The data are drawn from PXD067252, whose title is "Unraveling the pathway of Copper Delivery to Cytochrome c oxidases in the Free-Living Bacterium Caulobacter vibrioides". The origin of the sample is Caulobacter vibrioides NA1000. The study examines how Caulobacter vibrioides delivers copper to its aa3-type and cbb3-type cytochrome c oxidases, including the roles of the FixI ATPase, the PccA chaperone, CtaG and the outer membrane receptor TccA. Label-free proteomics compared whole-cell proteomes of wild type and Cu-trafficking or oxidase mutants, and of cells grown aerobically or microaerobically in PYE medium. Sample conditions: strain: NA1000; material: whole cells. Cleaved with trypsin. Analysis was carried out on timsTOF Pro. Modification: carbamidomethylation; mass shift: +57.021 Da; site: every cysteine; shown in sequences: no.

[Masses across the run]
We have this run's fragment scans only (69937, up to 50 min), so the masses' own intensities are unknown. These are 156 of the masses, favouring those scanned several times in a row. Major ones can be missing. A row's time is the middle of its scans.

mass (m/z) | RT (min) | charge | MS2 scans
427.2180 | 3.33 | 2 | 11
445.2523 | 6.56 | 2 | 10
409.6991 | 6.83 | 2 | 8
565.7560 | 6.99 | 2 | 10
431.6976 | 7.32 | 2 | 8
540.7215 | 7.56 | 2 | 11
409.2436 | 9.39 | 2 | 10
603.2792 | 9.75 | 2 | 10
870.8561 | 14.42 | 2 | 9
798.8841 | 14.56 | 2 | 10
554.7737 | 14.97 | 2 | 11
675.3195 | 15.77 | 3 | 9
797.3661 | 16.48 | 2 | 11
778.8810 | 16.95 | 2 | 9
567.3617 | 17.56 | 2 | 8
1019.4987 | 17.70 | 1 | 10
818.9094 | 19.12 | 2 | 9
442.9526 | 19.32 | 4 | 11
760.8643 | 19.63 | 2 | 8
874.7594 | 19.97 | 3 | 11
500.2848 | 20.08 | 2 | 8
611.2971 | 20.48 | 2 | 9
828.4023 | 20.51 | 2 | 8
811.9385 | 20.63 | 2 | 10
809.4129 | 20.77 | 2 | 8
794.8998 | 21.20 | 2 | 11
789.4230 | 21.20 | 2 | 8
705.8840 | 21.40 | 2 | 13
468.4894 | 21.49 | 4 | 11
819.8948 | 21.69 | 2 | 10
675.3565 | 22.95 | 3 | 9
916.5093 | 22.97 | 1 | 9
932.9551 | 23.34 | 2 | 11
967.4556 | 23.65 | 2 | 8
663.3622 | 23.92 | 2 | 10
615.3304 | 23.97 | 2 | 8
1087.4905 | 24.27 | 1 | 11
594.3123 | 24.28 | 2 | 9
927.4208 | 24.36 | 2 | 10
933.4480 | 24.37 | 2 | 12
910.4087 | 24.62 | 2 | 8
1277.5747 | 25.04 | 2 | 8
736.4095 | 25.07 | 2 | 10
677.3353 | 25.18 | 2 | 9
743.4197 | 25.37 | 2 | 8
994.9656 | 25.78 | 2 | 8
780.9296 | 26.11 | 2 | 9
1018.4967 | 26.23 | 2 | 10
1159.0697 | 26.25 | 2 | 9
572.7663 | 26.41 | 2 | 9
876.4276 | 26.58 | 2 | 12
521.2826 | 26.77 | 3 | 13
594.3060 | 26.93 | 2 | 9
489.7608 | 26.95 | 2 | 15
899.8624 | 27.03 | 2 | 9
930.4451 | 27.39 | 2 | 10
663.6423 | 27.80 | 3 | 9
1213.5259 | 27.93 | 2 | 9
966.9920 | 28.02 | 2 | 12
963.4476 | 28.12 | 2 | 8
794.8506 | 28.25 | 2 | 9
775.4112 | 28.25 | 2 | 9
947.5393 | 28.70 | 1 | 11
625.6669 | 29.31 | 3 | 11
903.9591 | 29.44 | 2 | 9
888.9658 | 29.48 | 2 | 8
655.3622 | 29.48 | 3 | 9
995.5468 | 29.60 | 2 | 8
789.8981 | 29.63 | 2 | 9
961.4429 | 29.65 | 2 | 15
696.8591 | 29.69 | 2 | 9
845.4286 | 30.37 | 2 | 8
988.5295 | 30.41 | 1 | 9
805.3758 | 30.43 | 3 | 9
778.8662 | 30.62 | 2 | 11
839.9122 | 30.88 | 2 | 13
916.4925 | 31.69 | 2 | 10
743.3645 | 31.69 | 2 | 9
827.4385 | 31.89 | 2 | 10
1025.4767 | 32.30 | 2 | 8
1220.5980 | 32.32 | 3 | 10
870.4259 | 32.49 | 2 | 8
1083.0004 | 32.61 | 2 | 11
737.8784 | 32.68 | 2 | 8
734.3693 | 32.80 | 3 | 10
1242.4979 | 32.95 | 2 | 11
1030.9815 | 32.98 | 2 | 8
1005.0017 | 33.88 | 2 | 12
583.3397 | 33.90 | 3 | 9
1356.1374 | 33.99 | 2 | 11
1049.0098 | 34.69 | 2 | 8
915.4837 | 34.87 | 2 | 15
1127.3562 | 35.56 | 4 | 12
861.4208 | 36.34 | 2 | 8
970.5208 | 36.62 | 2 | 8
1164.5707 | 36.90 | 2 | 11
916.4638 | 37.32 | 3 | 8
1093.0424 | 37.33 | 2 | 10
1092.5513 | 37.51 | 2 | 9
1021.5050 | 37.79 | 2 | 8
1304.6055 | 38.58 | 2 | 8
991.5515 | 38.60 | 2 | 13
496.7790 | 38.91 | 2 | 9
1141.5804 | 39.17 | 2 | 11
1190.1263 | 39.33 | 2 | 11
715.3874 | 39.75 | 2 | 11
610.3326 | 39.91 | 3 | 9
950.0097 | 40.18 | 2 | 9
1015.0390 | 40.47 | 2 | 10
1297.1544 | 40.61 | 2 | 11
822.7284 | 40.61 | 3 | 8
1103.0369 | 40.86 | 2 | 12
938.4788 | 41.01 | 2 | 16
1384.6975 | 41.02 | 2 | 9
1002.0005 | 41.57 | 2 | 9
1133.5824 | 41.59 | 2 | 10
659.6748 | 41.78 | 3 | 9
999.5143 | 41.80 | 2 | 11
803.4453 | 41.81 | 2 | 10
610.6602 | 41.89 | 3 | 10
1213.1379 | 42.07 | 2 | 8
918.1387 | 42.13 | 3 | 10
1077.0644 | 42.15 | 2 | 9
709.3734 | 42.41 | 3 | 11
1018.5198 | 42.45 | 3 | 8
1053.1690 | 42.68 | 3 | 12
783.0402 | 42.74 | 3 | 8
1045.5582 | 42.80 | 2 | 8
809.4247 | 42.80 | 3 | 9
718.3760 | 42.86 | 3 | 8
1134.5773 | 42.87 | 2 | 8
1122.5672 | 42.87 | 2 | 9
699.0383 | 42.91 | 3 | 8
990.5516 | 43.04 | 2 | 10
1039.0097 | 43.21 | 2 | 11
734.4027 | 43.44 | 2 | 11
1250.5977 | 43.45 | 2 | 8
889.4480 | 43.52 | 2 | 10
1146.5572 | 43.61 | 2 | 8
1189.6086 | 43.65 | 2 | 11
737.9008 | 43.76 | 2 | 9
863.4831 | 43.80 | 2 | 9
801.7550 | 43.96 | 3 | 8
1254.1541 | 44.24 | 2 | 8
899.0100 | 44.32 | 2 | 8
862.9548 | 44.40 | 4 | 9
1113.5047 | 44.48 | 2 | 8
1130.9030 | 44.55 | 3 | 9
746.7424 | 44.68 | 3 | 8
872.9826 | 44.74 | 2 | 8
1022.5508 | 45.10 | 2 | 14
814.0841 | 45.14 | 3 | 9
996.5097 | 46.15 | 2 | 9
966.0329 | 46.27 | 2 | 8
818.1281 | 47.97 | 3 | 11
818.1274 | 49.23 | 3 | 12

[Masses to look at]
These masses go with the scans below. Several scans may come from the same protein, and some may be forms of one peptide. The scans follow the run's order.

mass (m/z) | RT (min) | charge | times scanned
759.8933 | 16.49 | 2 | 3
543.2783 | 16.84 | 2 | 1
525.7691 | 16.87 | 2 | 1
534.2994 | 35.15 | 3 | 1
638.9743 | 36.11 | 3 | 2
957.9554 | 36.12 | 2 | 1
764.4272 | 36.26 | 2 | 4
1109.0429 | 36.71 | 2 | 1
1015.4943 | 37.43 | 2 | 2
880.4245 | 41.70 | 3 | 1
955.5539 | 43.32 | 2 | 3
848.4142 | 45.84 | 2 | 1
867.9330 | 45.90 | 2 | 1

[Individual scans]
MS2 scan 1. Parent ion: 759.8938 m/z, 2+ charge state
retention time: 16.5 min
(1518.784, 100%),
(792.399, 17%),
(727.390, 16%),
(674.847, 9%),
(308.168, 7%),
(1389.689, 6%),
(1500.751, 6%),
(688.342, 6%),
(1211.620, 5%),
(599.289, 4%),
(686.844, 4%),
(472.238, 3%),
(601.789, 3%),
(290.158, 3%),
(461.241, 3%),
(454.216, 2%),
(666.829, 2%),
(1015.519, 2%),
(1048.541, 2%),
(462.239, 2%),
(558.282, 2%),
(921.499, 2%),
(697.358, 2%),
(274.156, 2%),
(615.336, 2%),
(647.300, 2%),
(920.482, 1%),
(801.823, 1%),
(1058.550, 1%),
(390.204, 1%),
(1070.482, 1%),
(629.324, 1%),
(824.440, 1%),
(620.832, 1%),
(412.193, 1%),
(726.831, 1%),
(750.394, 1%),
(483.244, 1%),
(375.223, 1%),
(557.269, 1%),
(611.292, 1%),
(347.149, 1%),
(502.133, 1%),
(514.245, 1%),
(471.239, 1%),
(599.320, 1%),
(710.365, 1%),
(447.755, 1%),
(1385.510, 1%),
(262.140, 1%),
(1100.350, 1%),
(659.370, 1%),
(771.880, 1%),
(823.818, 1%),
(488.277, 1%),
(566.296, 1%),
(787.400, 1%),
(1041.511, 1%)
Sequence: GLHYQKPPHAQDK
Posterior probability: 0.99
Source protein: dTDP-4-dehydrorhamnose 3,5-epimerase (CCNA_03748, A0A0H3CD10)
Annotated peaks: 1518.784 = precursor, 792.399 = y7, 727.390 = b6, 674.847 = y11(2+), 308.168 = b3, 1211.620 = y10, 599.289 = b5, 686.844 = b12(2+), 290.158 = b3-H2O, 461.241 = y4, 1048.541 = y9, 921.499 = b8, 920.482 = y8, 1058.550 = b9, 390.204 = y3, 629.324 = b11(2+), 824.440 = b7, 471.239 = b4, 710.365 = b6-NH3, 262.140 = y2, 1041.511 = b9-NH3

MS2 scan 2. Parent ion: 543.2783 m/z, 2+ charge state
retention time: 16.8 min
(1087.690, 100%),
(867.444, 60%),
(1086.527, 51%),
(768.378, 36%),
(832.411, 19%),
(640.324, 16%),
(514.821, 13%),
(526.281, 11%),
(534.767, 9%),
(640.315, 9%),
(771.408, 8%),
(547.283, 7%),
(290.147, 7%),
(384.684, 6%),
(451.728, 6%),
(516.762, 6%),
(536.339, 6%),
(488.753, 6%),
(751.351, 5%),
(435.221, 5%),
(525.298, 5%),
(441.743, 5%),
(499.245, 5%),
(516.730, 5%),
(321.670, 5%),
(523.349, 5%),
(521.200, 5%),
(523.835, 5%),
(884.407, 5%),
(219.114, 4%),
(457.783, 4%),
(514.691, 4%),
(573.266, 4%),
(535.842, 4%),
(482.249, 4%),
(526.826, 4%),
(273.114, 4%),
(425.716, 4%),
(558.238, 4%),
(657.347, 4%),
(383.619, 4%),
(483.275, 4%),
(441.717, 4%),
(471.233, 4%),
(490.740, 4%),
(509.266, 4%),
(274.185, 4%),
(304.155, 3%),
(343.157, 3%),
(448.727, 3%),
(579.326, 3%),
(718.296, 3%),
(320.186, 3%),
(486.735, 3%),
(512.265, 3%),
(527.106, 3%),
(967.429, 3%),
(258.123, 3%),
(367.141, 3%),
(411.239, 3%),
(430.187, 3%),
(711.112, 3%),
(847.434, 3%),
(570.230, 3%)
Sequence: AFVQDNHVR
Posterior probability: 0.99
Source protein: dTDP-4-dehydrorhamnose 3,5-epimerase (CCNA_03748, A0A0H3CD10)
Annotated peaks: 867.444 = y7, 768.378 = y6, 534.767 = precursor-NH3(2+), 640.315 = y5, 384.684 = y6(2+), 751.351 = y6-NH3, 525.298 = y4, 499.245 = y8-NH3(2+), 219.114 = b2, 425.716 = y7-NH3(2+), 274.185 = y2, 411.239 = y3

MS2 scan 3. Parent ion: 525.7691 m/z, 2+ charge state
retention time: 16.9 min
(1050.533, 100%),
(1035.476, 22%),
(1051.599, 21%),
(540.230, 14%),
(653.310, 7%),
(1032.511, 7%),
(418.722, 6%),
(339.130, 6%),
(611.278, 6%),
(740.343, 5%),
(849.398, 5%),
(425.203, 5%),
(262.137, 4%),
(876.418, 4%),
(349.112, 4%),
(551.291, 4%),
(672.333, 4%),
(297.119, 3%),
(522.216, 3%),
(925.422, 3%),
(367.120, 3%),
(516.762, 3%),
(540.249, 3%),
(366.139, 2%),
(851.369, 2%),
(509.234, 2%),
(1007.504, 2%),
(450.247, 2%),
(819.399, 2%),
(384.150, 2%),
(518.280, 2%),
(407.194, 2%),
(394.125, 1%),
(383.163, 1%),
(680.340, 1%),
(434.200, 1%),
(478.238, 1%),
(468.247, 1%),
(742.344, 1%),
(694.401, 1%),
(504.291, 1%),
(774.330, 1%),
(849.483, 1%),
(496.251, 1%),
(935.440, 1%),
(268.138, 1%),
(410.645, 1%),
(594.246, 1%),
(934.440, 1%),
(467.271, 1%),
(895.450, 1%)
Sequence: VDRETAFGR
Posterior probability: 0.90
Source protein: Tetratricopeptide repeat family protein (CCNA_01479, A0A0H3C7F9)
Annotated peaks: 1050.533 = precursor, 418.722 = y7(2+), 876.418 = b8, 551.291 = y5, 672.333 = b6, 516.762 = precursor-H2O(2+), 450.247 = y4, 819.399 = b7, 680.340 = y6, 935.440 = y8-NH3+i, 934.440 = y8-NH3

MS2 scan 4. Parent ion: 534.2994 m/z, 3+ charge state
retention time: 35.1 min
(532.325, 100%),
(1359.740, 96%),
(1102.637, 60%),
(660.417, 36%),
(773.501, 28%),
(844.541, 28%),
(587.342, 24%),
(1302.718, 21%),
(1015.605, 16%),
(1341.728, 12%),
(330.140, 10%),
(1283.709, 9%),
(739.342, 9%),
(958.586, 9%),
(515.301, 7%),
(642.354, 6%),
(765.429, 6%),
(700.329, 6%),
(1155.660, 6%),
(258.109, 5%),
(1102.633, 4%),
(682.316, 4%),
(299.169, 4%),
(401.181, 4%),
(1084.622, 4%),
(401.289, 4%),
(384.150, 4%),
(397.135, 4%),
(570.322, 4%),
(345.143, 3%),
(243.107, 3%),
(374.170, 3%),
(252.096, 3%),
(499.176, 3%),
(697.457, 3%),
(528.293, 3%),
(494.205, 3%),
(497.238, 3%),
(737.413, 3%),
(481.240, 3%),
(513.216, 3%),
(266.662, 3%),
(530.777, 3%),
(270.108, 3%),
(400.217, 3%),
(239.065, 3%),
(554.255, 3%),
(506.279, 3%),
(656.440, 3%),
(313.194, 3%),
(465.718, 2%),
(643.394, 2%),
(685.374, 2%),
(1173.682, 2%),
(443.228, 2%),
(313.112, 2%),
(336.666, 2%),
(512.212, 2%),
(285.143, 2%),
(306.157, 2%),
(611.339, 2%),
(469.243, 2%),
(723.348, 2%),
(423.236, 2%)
Sequence: AGLGEASGNALKPIFR
Posterior probability: 0.99
Source protein: Tetratricopeptide repeat family protein (CCNA_01479, A0A0H3C7F9)
Annotated peaks: 532.325 = y4, 1359.740 = y13, 1102.637 = y10, 660.417 = y5, 773.501 = y6, 844.541 = y7, 587.342 = y11(2+), 1302.718 = y12, 1015.605 = y9, 1341.728 = y13-H2O, 330.140 = ASGN internal, 739.342 = b9-H2O, 958.586 = y8, 515.301 = y4-NH3, 765.429 = y15(2+), 1155.660 = y11-H2O, 258.109 = GEA internal, 299.169 = b4, 1084.622 = y10-H2O, 345.143 = GEAS internal, 243.107 = GNA internal, 528.293 = precursor-H2O(3+), 481.240 = b6-H2O, 643.394 = y5-NH3, 1173.682 = y11

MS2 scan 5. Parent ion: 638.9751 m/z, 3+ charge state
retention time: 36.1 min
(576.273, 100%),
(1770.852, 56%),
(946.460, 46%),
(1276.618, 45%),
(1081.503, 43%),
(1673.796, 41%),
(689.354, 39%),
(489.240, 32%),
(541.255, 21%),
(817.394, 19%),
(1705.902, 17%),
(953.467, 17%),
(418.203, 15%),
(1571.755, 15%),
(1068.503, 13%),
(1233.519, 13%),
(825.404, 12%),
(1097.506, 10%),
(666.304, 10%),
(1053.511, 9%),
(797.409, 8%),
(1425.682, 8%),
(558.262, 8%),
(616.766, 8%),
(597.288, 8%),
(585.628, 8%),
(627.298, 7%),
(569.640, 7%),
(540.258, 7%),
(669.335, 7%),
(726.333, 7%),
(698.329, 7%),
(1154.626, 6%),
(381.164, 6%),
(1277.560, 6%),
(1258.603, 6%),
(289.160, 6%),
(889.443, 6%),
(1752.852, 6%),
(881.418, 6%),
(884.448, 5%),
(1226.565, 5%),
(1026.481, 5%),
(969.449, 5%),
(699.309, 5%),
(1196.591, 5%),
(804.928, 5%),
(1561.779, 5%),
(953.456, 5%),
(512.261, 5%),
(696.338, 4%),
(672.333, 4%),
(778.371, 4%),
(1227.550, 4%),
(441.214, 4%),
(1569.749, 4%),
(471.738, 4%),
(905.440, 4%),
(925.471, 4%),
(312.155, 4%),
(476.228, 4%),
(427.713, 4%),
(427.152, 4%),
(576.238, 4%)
Sequence: GSPTFGHWVGAELSAENR
Posterior probability: 0.99
Source protein: dTDP-4-dehydrorhamnose 3,5-epimerase (CCNA_03748, A0A0H3CD10)
Annotated peaks: 576.273 = y5, 1770.852 = y16, 946.460 = y9, 1673.796 = y15, 689.354 = y6, 489.240 = y4, 418.203 = y3, 1097.506 = b11, 666.304 = b7-H2O, 1425.682 = y13, 558.262 = y5-H2O, 540.258 = b11-H2O(2+), 726.333 = PTFGHW internal, 381.164 = GHW internal, 289.160 = y2, 889.443 = y8, 1752.852 = y16-H2O, 1226.565 = b12, 1026.481 = b10, 969.449 = b9, 672.333 = y6-NH3, 778.371 = y14-NH3(2+), 476.228 = b9-H2O(2+)

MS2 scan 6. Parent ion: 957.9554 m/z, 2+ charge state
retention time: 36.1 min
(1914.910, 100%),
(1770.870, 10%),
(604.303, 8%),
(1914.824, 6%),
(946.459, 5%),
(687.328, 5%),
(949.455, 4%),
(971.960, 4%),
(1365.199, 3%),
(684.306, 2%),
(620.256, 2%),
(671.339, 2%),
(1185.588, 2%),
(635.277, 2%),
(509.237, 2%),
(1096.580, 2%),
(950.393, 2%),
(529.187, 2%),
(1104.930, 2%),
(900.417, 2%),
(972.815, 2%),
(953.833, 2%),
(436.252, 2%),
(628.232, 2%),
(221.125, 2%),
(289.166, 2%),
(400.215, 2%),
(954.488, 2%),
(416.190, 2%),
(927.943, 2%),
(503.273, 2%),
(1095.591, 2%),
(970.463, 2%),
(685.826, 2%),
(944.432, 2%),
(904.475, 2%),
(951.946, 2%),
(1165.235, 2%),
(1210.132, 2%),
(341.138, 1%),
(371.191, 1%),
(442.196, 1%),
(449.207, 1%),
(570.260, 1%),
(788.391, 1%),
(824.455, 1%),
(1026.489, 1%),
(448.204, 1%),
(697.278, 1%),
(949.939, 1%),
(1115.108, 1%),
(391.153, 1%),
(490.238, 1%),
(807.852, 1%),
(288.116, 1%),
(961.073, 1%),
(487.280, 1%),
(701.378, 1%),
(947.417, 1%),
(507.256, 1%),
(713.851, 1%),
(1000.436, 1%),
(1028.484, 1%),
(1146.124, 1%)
The same neutral mass as scan 5, in a different charge state and at about the same time. The peaks in common include that scan's b10, y2, y9 and y16.
Sequence: GSPTFGHWVGAELSAENR
Posterior probability: 0.90
Source protein: dTDP-4-dehydrorhamnose 3,5-epimerase (CCNA_03748, A0A0H3CD10)
Annotated peaks: 1770.870 = y16, 946.459 = y9, 949.455 = precursor-NH3(2+), 684.306 = b7, 671.339 = y6-H2O, 289.166 = y2, 1026.489 = b10, 490.238 = b5, 713.851 = b14(2+), 1028.484 = y10-NH3

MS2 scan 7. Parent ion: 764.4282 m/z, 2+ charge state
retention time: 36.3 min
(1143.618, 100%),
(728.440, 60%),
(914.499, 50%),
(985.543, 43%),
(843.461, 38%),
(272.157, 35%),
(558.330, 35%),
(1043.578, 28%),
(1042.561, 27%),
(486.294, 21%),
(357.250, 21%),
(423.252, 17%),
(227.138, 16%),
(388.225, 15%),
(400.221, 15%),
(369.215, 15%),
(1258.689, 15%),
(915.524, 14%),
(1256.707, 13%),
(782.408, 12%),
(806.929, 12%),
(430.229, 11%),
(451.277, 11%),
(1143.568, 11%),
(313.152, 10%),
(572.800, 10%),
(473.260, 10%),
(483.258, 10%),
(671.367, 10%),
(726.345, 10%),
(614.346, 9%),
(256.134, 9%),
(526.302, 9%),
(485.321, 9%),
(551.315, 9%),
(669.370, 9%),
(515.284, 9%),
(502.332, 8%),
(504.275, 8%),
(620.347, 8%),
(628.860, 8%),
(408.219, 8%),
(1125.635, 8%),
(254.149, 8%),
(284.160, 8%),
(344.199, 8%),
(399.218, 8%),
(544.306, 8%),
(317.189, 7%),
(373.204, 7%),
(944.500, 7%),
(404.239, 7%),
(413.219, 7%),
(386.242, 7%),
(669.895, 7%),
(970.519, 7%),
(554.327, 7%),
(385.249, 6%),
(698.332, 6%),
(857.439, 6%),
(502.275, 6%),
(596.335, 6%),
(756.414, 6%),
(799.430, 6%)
Sequence: TAVITGAADGIGLAAAR
Posterior probability: 0.99
Source protein: Short chain dehydrogenase (CCNA_03799, A0A0H3CG21)
Annotated peaks: 1143.618 = y13, 728.440 = y8, 914.499 = y10, 985.543 = y11, 843.461 = y9, 272.157 = b3, 558.330 = y6, 1042.561 = y12, 486.294 = b5, 357.250 = a4, 388.225 = y4, 1256.707 = y14, 782.408 = b9-H2O, 614.346 = b7, 669.370 = y15-H2O(2+), 620.347 = y14-NH3(2+), 628.860 = y14(2+), 254.149 = b3-H2O, 317.189 = y3, 970.519 = b11, 385.249 = b4, 857.439 = b10, 596.335 = b7-H2O

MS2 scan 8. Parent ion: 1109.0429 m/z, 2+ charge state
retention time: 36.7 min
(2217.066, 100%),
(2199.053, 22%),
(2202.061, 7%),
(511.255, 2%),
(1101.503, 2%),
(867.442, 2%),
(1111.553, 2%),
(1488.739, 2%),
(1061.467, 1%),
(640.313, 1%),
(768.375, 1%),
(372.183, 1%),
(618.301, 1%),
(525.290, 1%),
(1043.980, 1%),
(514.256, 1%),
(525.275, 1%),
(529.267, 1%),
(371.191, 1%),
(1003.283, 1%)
Against scan 2, this peptide measures about 1131.53 Da heavier. The peaks in common include scan 2's y4, y5, y6 and y7.
Sequence: QSALEEAGFQAAFVQDNHVR
Posterior probability: 0.90
Source protein: dTDP-4-dehydrorhamnose 3,5-epimerase (CCNA_03748, A0A0H3CD10)
Annotated peaks: 2217.066 = precursor, 511.255 = b5-H2O, 867.442 = y7, 1488.739 = y13, 640.313 = y5, 768.375 = y6, 525.290 = y4, 529.267 = b5

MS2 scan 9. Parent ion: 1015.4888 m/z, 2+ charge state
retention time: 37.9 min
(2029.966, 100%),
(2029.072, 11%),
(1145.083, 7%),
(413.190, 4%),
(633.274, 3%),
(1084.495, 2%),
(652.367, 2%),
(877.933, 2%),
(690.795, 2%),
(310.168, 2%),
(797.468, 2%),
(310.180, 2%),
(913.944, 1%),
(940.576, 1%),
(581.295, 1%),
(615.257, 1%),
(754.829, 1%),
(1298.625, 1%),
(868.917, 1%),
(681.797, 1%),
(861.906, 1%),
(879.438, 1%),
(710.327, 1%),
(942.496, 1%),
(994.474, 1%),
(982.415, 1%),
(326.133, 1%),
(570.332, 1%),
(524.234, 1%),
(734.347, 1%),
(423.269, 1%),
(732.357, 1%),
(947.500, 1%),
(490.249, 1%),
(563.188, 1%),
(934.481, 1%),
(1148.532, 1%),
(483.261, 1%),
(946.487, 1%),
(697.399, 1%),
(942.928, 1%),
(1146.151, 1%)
Sequence: GFAHGYVTLSDACEVLYK
Posterior probability: 0.90
Source protein: dTDP-4-dehydrorhamnose 3,5-epimerase (CCNA_03748, A0A0H3CD10)
Annotated peaks: 2029.966 = precursor, 413.190 = b4, 633.274 = b6, 1084.495 = y9, 877.933 = y15(2+), 310.180 = y2, 615.257 = b6-H2O, 754.829 = b14(2+), 1298.625 = y11, 868.917 = y15-H2O(2+), 732.357 = b7, 1148.532 = b11, 946.487 = b9

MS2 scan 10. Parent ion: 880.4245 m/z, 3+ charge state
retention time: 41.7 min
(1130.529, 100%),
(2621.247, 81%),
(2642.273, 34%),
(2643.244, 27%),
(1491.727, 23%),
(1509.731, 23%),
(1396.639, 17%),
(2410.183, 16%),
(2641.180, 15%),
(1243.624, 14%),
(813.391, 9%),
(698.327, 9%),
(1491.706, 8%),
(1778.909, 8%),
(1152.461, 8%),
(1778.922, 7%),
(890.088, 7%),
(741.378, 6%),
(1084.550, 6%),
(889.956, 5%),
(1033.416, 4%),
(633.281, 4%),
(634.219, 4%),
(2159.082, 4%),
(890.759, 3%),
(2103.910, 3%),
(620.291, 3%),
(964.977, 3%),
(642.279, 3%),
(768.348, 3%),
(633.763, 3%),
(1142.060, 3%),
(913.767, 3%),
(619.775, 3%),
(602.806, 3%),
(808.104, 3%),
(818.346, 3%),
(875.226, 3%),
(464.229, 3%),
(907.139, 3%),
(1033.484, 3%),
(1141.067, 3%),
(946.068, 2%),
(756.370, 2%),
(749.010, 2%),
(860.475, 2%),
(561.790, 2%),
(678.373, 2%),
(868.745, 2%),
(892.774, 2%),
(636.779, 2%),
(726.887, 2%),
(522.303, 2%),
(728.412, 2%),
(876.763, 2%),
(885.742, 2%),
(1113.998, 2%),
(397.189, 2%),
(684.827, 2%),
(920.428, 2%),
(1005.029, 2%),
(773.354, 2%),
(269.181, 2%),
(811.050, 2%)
Sequence: QTEDCQVTAHLLIPGYTFTGMTR
Posterior probability: 0.99
Source protein: Short chain dehydrogenase (CCNA_03799, A0A0H3CG21)
Annotated peaks: 1130.529 = y10, 1491.727 = b13-H2O, 1509.731 = b13, 1396.639 = b12, 2410.183 = y21, 1243.624 = y11, 813.391 = y7, 1152.461 = b10-H2O, 1778.922 = y16, 889.956 = y16(2+), 1033.416 = b9, 633.281 = b11-H2O(2+), 634.219 = b5, 642.279 = b11(2+), 633.763 = b11-NH3(2+), 464.229 = y4, 1033.484 = y9, 1141.067 = y20(2+), 726.887 = y13-NH3(2+)

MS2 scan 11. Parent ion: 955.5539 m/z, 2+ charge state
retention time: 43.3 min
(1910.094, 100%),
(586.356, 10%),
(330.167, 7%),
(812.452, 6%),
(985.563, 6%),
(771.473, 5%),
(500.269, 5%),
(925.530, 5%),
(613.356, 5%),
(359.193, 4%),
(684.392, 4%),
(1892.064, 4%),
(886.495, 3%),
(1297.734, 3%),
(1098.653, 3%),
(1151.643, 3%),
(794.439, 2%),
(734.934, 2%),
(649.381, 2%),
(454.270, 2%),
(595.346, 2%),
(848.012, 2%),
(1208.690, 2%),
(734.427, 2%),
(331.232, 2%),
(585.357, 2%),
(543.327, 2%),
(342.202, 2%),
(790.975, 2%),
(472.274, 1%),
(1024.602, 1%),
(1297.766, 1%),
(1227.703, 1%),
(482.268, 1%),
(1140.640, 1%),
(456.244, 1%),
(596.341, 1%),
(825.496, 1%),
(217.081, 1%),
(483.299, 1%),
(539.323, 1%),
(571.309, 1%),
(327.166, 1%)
Sequence: TDLLGLAQLVDGKPSAAIK
Posterior probability: 0.99
Source protein: Tetratricopeptide repeat family protein (CCNA_01479, A0A0H3C7F9)
Annotated peaks: 1910.094 = precursor, 586.356 = y6, 330.167 = b3, 812.452 = b8, 985.563 = y10, 771.473 = y8, 500.269 = b5, 925.530 = b9, 613.356 = b6, 684.392 = b7, 886.495 = y9, 1297.734 = y13, 1098.653 = y11, 794.439 = b8-H2O, 734.934 = y15(2+)+i, 649.381 = y13(2+), 595.346 = b6-H2O, 1208.690 = y12-H2O, 734.427 = y15(2+), 331.232 = y3, 585.357 = a6, 342.202 = DLL internal, 790.975 = y16(2+), 472.274 = y5-NH3, 1024.602 = b10, 482.268 = b5-H2O, 456.244 = QLVD internal, 217.081 = b2, 327.166 = PSAA internal

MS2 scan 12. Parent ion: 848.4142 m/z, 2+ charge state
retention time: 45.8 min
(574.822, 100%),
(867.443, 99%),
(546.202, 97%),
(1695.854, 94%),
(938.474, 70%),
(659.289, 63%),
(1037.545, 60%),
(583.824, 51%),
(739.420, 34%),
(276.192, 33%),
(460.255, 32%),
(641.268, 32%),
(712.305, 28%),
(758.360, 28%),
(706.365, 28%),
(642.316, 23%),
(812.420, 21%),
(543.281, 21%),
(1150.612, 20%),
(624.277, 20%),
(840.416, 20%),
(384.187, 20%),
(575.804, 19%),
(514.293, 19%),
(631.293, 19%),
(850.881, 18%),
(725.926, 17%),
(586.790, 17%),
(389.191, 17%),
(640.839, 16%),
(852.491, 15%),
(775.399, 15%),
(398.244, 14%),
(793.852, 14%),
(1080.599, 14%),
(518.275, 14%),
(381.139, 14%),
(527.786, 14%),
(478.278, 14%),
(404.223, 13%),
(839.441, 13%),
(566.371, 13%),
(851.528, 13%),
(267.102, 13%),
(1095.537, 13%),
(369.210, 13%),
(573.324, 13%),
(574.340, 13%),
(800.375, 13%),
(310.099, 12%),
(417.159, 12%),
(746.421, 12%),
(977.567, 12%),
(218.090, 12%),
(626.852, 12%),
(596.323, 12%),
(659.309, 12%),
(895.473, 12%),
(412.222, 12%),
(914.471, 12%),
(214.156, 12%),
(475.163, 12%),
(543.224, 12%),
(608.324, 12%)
Sequence: DETEALVAYMLGDLR
Posterior probability: 0.90
Source protein: Tetratricopeptide repeat family protein (CCNA_01479, A0A0H3C7F9)
Annotated peaks: 867.443 = y7, 546.202 = b5, 938.474 = y8, 659.289 = b6, 1037.545 = y9, 460.255 = y4, 641.268 = b6-H2O, 758.360 = b7, 1150.612 = y10, 631.293 = a6, 475.163 = b4

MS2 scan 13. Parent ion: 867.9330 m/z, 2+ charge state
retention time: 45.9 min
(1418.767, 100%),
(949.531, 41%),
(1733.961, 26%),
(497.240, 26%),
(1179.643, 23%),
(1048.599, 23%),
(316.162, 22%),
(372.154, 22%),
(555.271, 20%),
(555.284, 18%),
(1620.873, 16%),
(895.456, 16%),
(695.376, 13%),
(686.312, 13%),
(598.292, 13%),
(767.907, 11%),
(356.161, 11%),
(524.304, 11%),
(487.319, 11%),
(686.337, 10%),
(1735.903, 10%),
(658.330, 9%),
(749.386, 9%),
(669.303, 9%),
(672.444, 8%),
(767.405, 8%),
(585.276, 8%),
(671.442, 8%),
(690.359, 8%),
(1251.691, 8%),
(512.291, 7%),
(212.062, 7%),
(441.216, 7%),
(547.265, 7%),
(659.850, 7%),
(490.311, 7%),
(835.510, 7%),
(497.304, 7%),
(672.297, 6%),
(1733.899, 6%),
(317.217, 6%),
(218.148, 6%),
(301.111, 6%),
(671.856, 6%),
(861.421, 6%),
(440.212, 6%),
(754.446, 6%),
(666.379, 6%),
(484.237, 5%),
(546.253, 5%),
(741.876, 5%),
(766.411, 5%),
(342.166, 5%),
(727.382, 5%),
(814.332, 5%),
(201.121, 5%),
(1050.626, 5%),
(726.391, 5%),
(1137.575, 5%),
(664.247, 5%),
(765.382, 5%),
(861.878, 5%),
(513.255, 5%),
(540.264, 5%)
Sequence: DNAAPLLAEIETPFAY
Posterior probability: 0.90
Source protein: dTDP-4-dehydrorhamnose 3,5-epimerase (CCNA_03748, A0A0H3CD10)
Annotated peaks: 497.240 = y4, 372.154 = b4, 895.456 = b9, 695.376 = b7, 598.292 = y5, 749.386 = b8-NH3, 301.111 = b3, 766.411 = b8, 1137.575 = b11

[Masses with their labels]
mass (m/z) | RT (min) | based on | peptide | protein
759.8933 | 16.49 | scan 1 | GLHYQKPPHAQDK | dTDP-4-dehydrorhamnose 3,5-epimerase (A0A0H3CD10)
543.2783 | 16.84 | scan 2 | AFVQDNHVR | dTDP-4-dehydrorhamnose 3,5-epimerase (A0A0H3CD10)
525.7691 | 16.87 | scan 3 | VDRETAFGR | Tetratricopeptide repeat family protein (A0A0H3C7F9)
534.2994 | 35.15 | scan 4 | AGLGEASGNALKPIFR | Tetratricopeptide repeat family protein (A0A0H3C7F9)
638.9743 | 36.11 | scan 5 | GSPTFGHWVGAELSAENR | dTDP-4-dehydrorhamnose 3,5-epimerase (A0A0H3CD10)
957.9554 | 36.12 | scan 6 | GSPTFGHWVGAELSAENR | dTDP-4-dehydrorhamnose 3,5-epimerase (A0A0H3CD10)
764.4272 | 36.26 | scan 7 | TAVITGAADGIGLAAAR | Short chain dehydrogenase (A0A0H3CG21)
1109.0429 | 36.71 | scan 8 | QSALEEAGFQAAFVQDNHVR | dTDP-4-dehydrorhamnose 3,5-epimerase (A0A0H3CD10)
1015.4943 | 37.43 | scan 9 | GFAHGYVTLSDACEVLYK | dTDP-4-dehydrorhamnose 3,5-epimerase (A0A0H3CD10)
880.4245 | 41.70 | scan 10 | QTEDCQVTAHLLIPGYTFTGMTR | Short chain dehydrogenase (A0A0H3CG21)
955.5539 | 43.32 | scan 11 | TDLLGLAQLVDGKPSAAIK | Tetratricopeptide repeat family protein (A0A0H3C7F9)
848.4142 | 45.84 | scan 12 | DETEALVAYMLGDLR | Tetratricopeptide repeat family protein (A0A0H3C7F9)
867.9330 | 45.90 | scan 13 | DNAAPLLAEIETPFAY | dTDP-4-dehydrorhamnose 3,5-epimerase (A0A0H3CD10)

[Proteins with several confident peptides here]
- Scans 1, 2, 5, 6, 8, 9 and 13: 6 peptides of dTDP-4-dehydrorhamnose 3,5-epimerase (CCNA_03748, A0A0H3CD10). These scans cover residues 32-51, 60-72, 91-108, 116-133 and 170-185 of its 185 residues.
- Scans 3, 4, 11 and 12: 4 peptides of Tetratricopeptide repeat family protein (CCNA_01479, A0A0H3C7F9). These scans cover residues 39-54, 217-231 and 594-621 of its 687 residues.
- Scans 7 and 10: 2 peptides of Short chain dehydrogenase (CCNA_03799, A0A0H3CG21). These scans cover residues 40-56 and 202-224 of its 307 residues.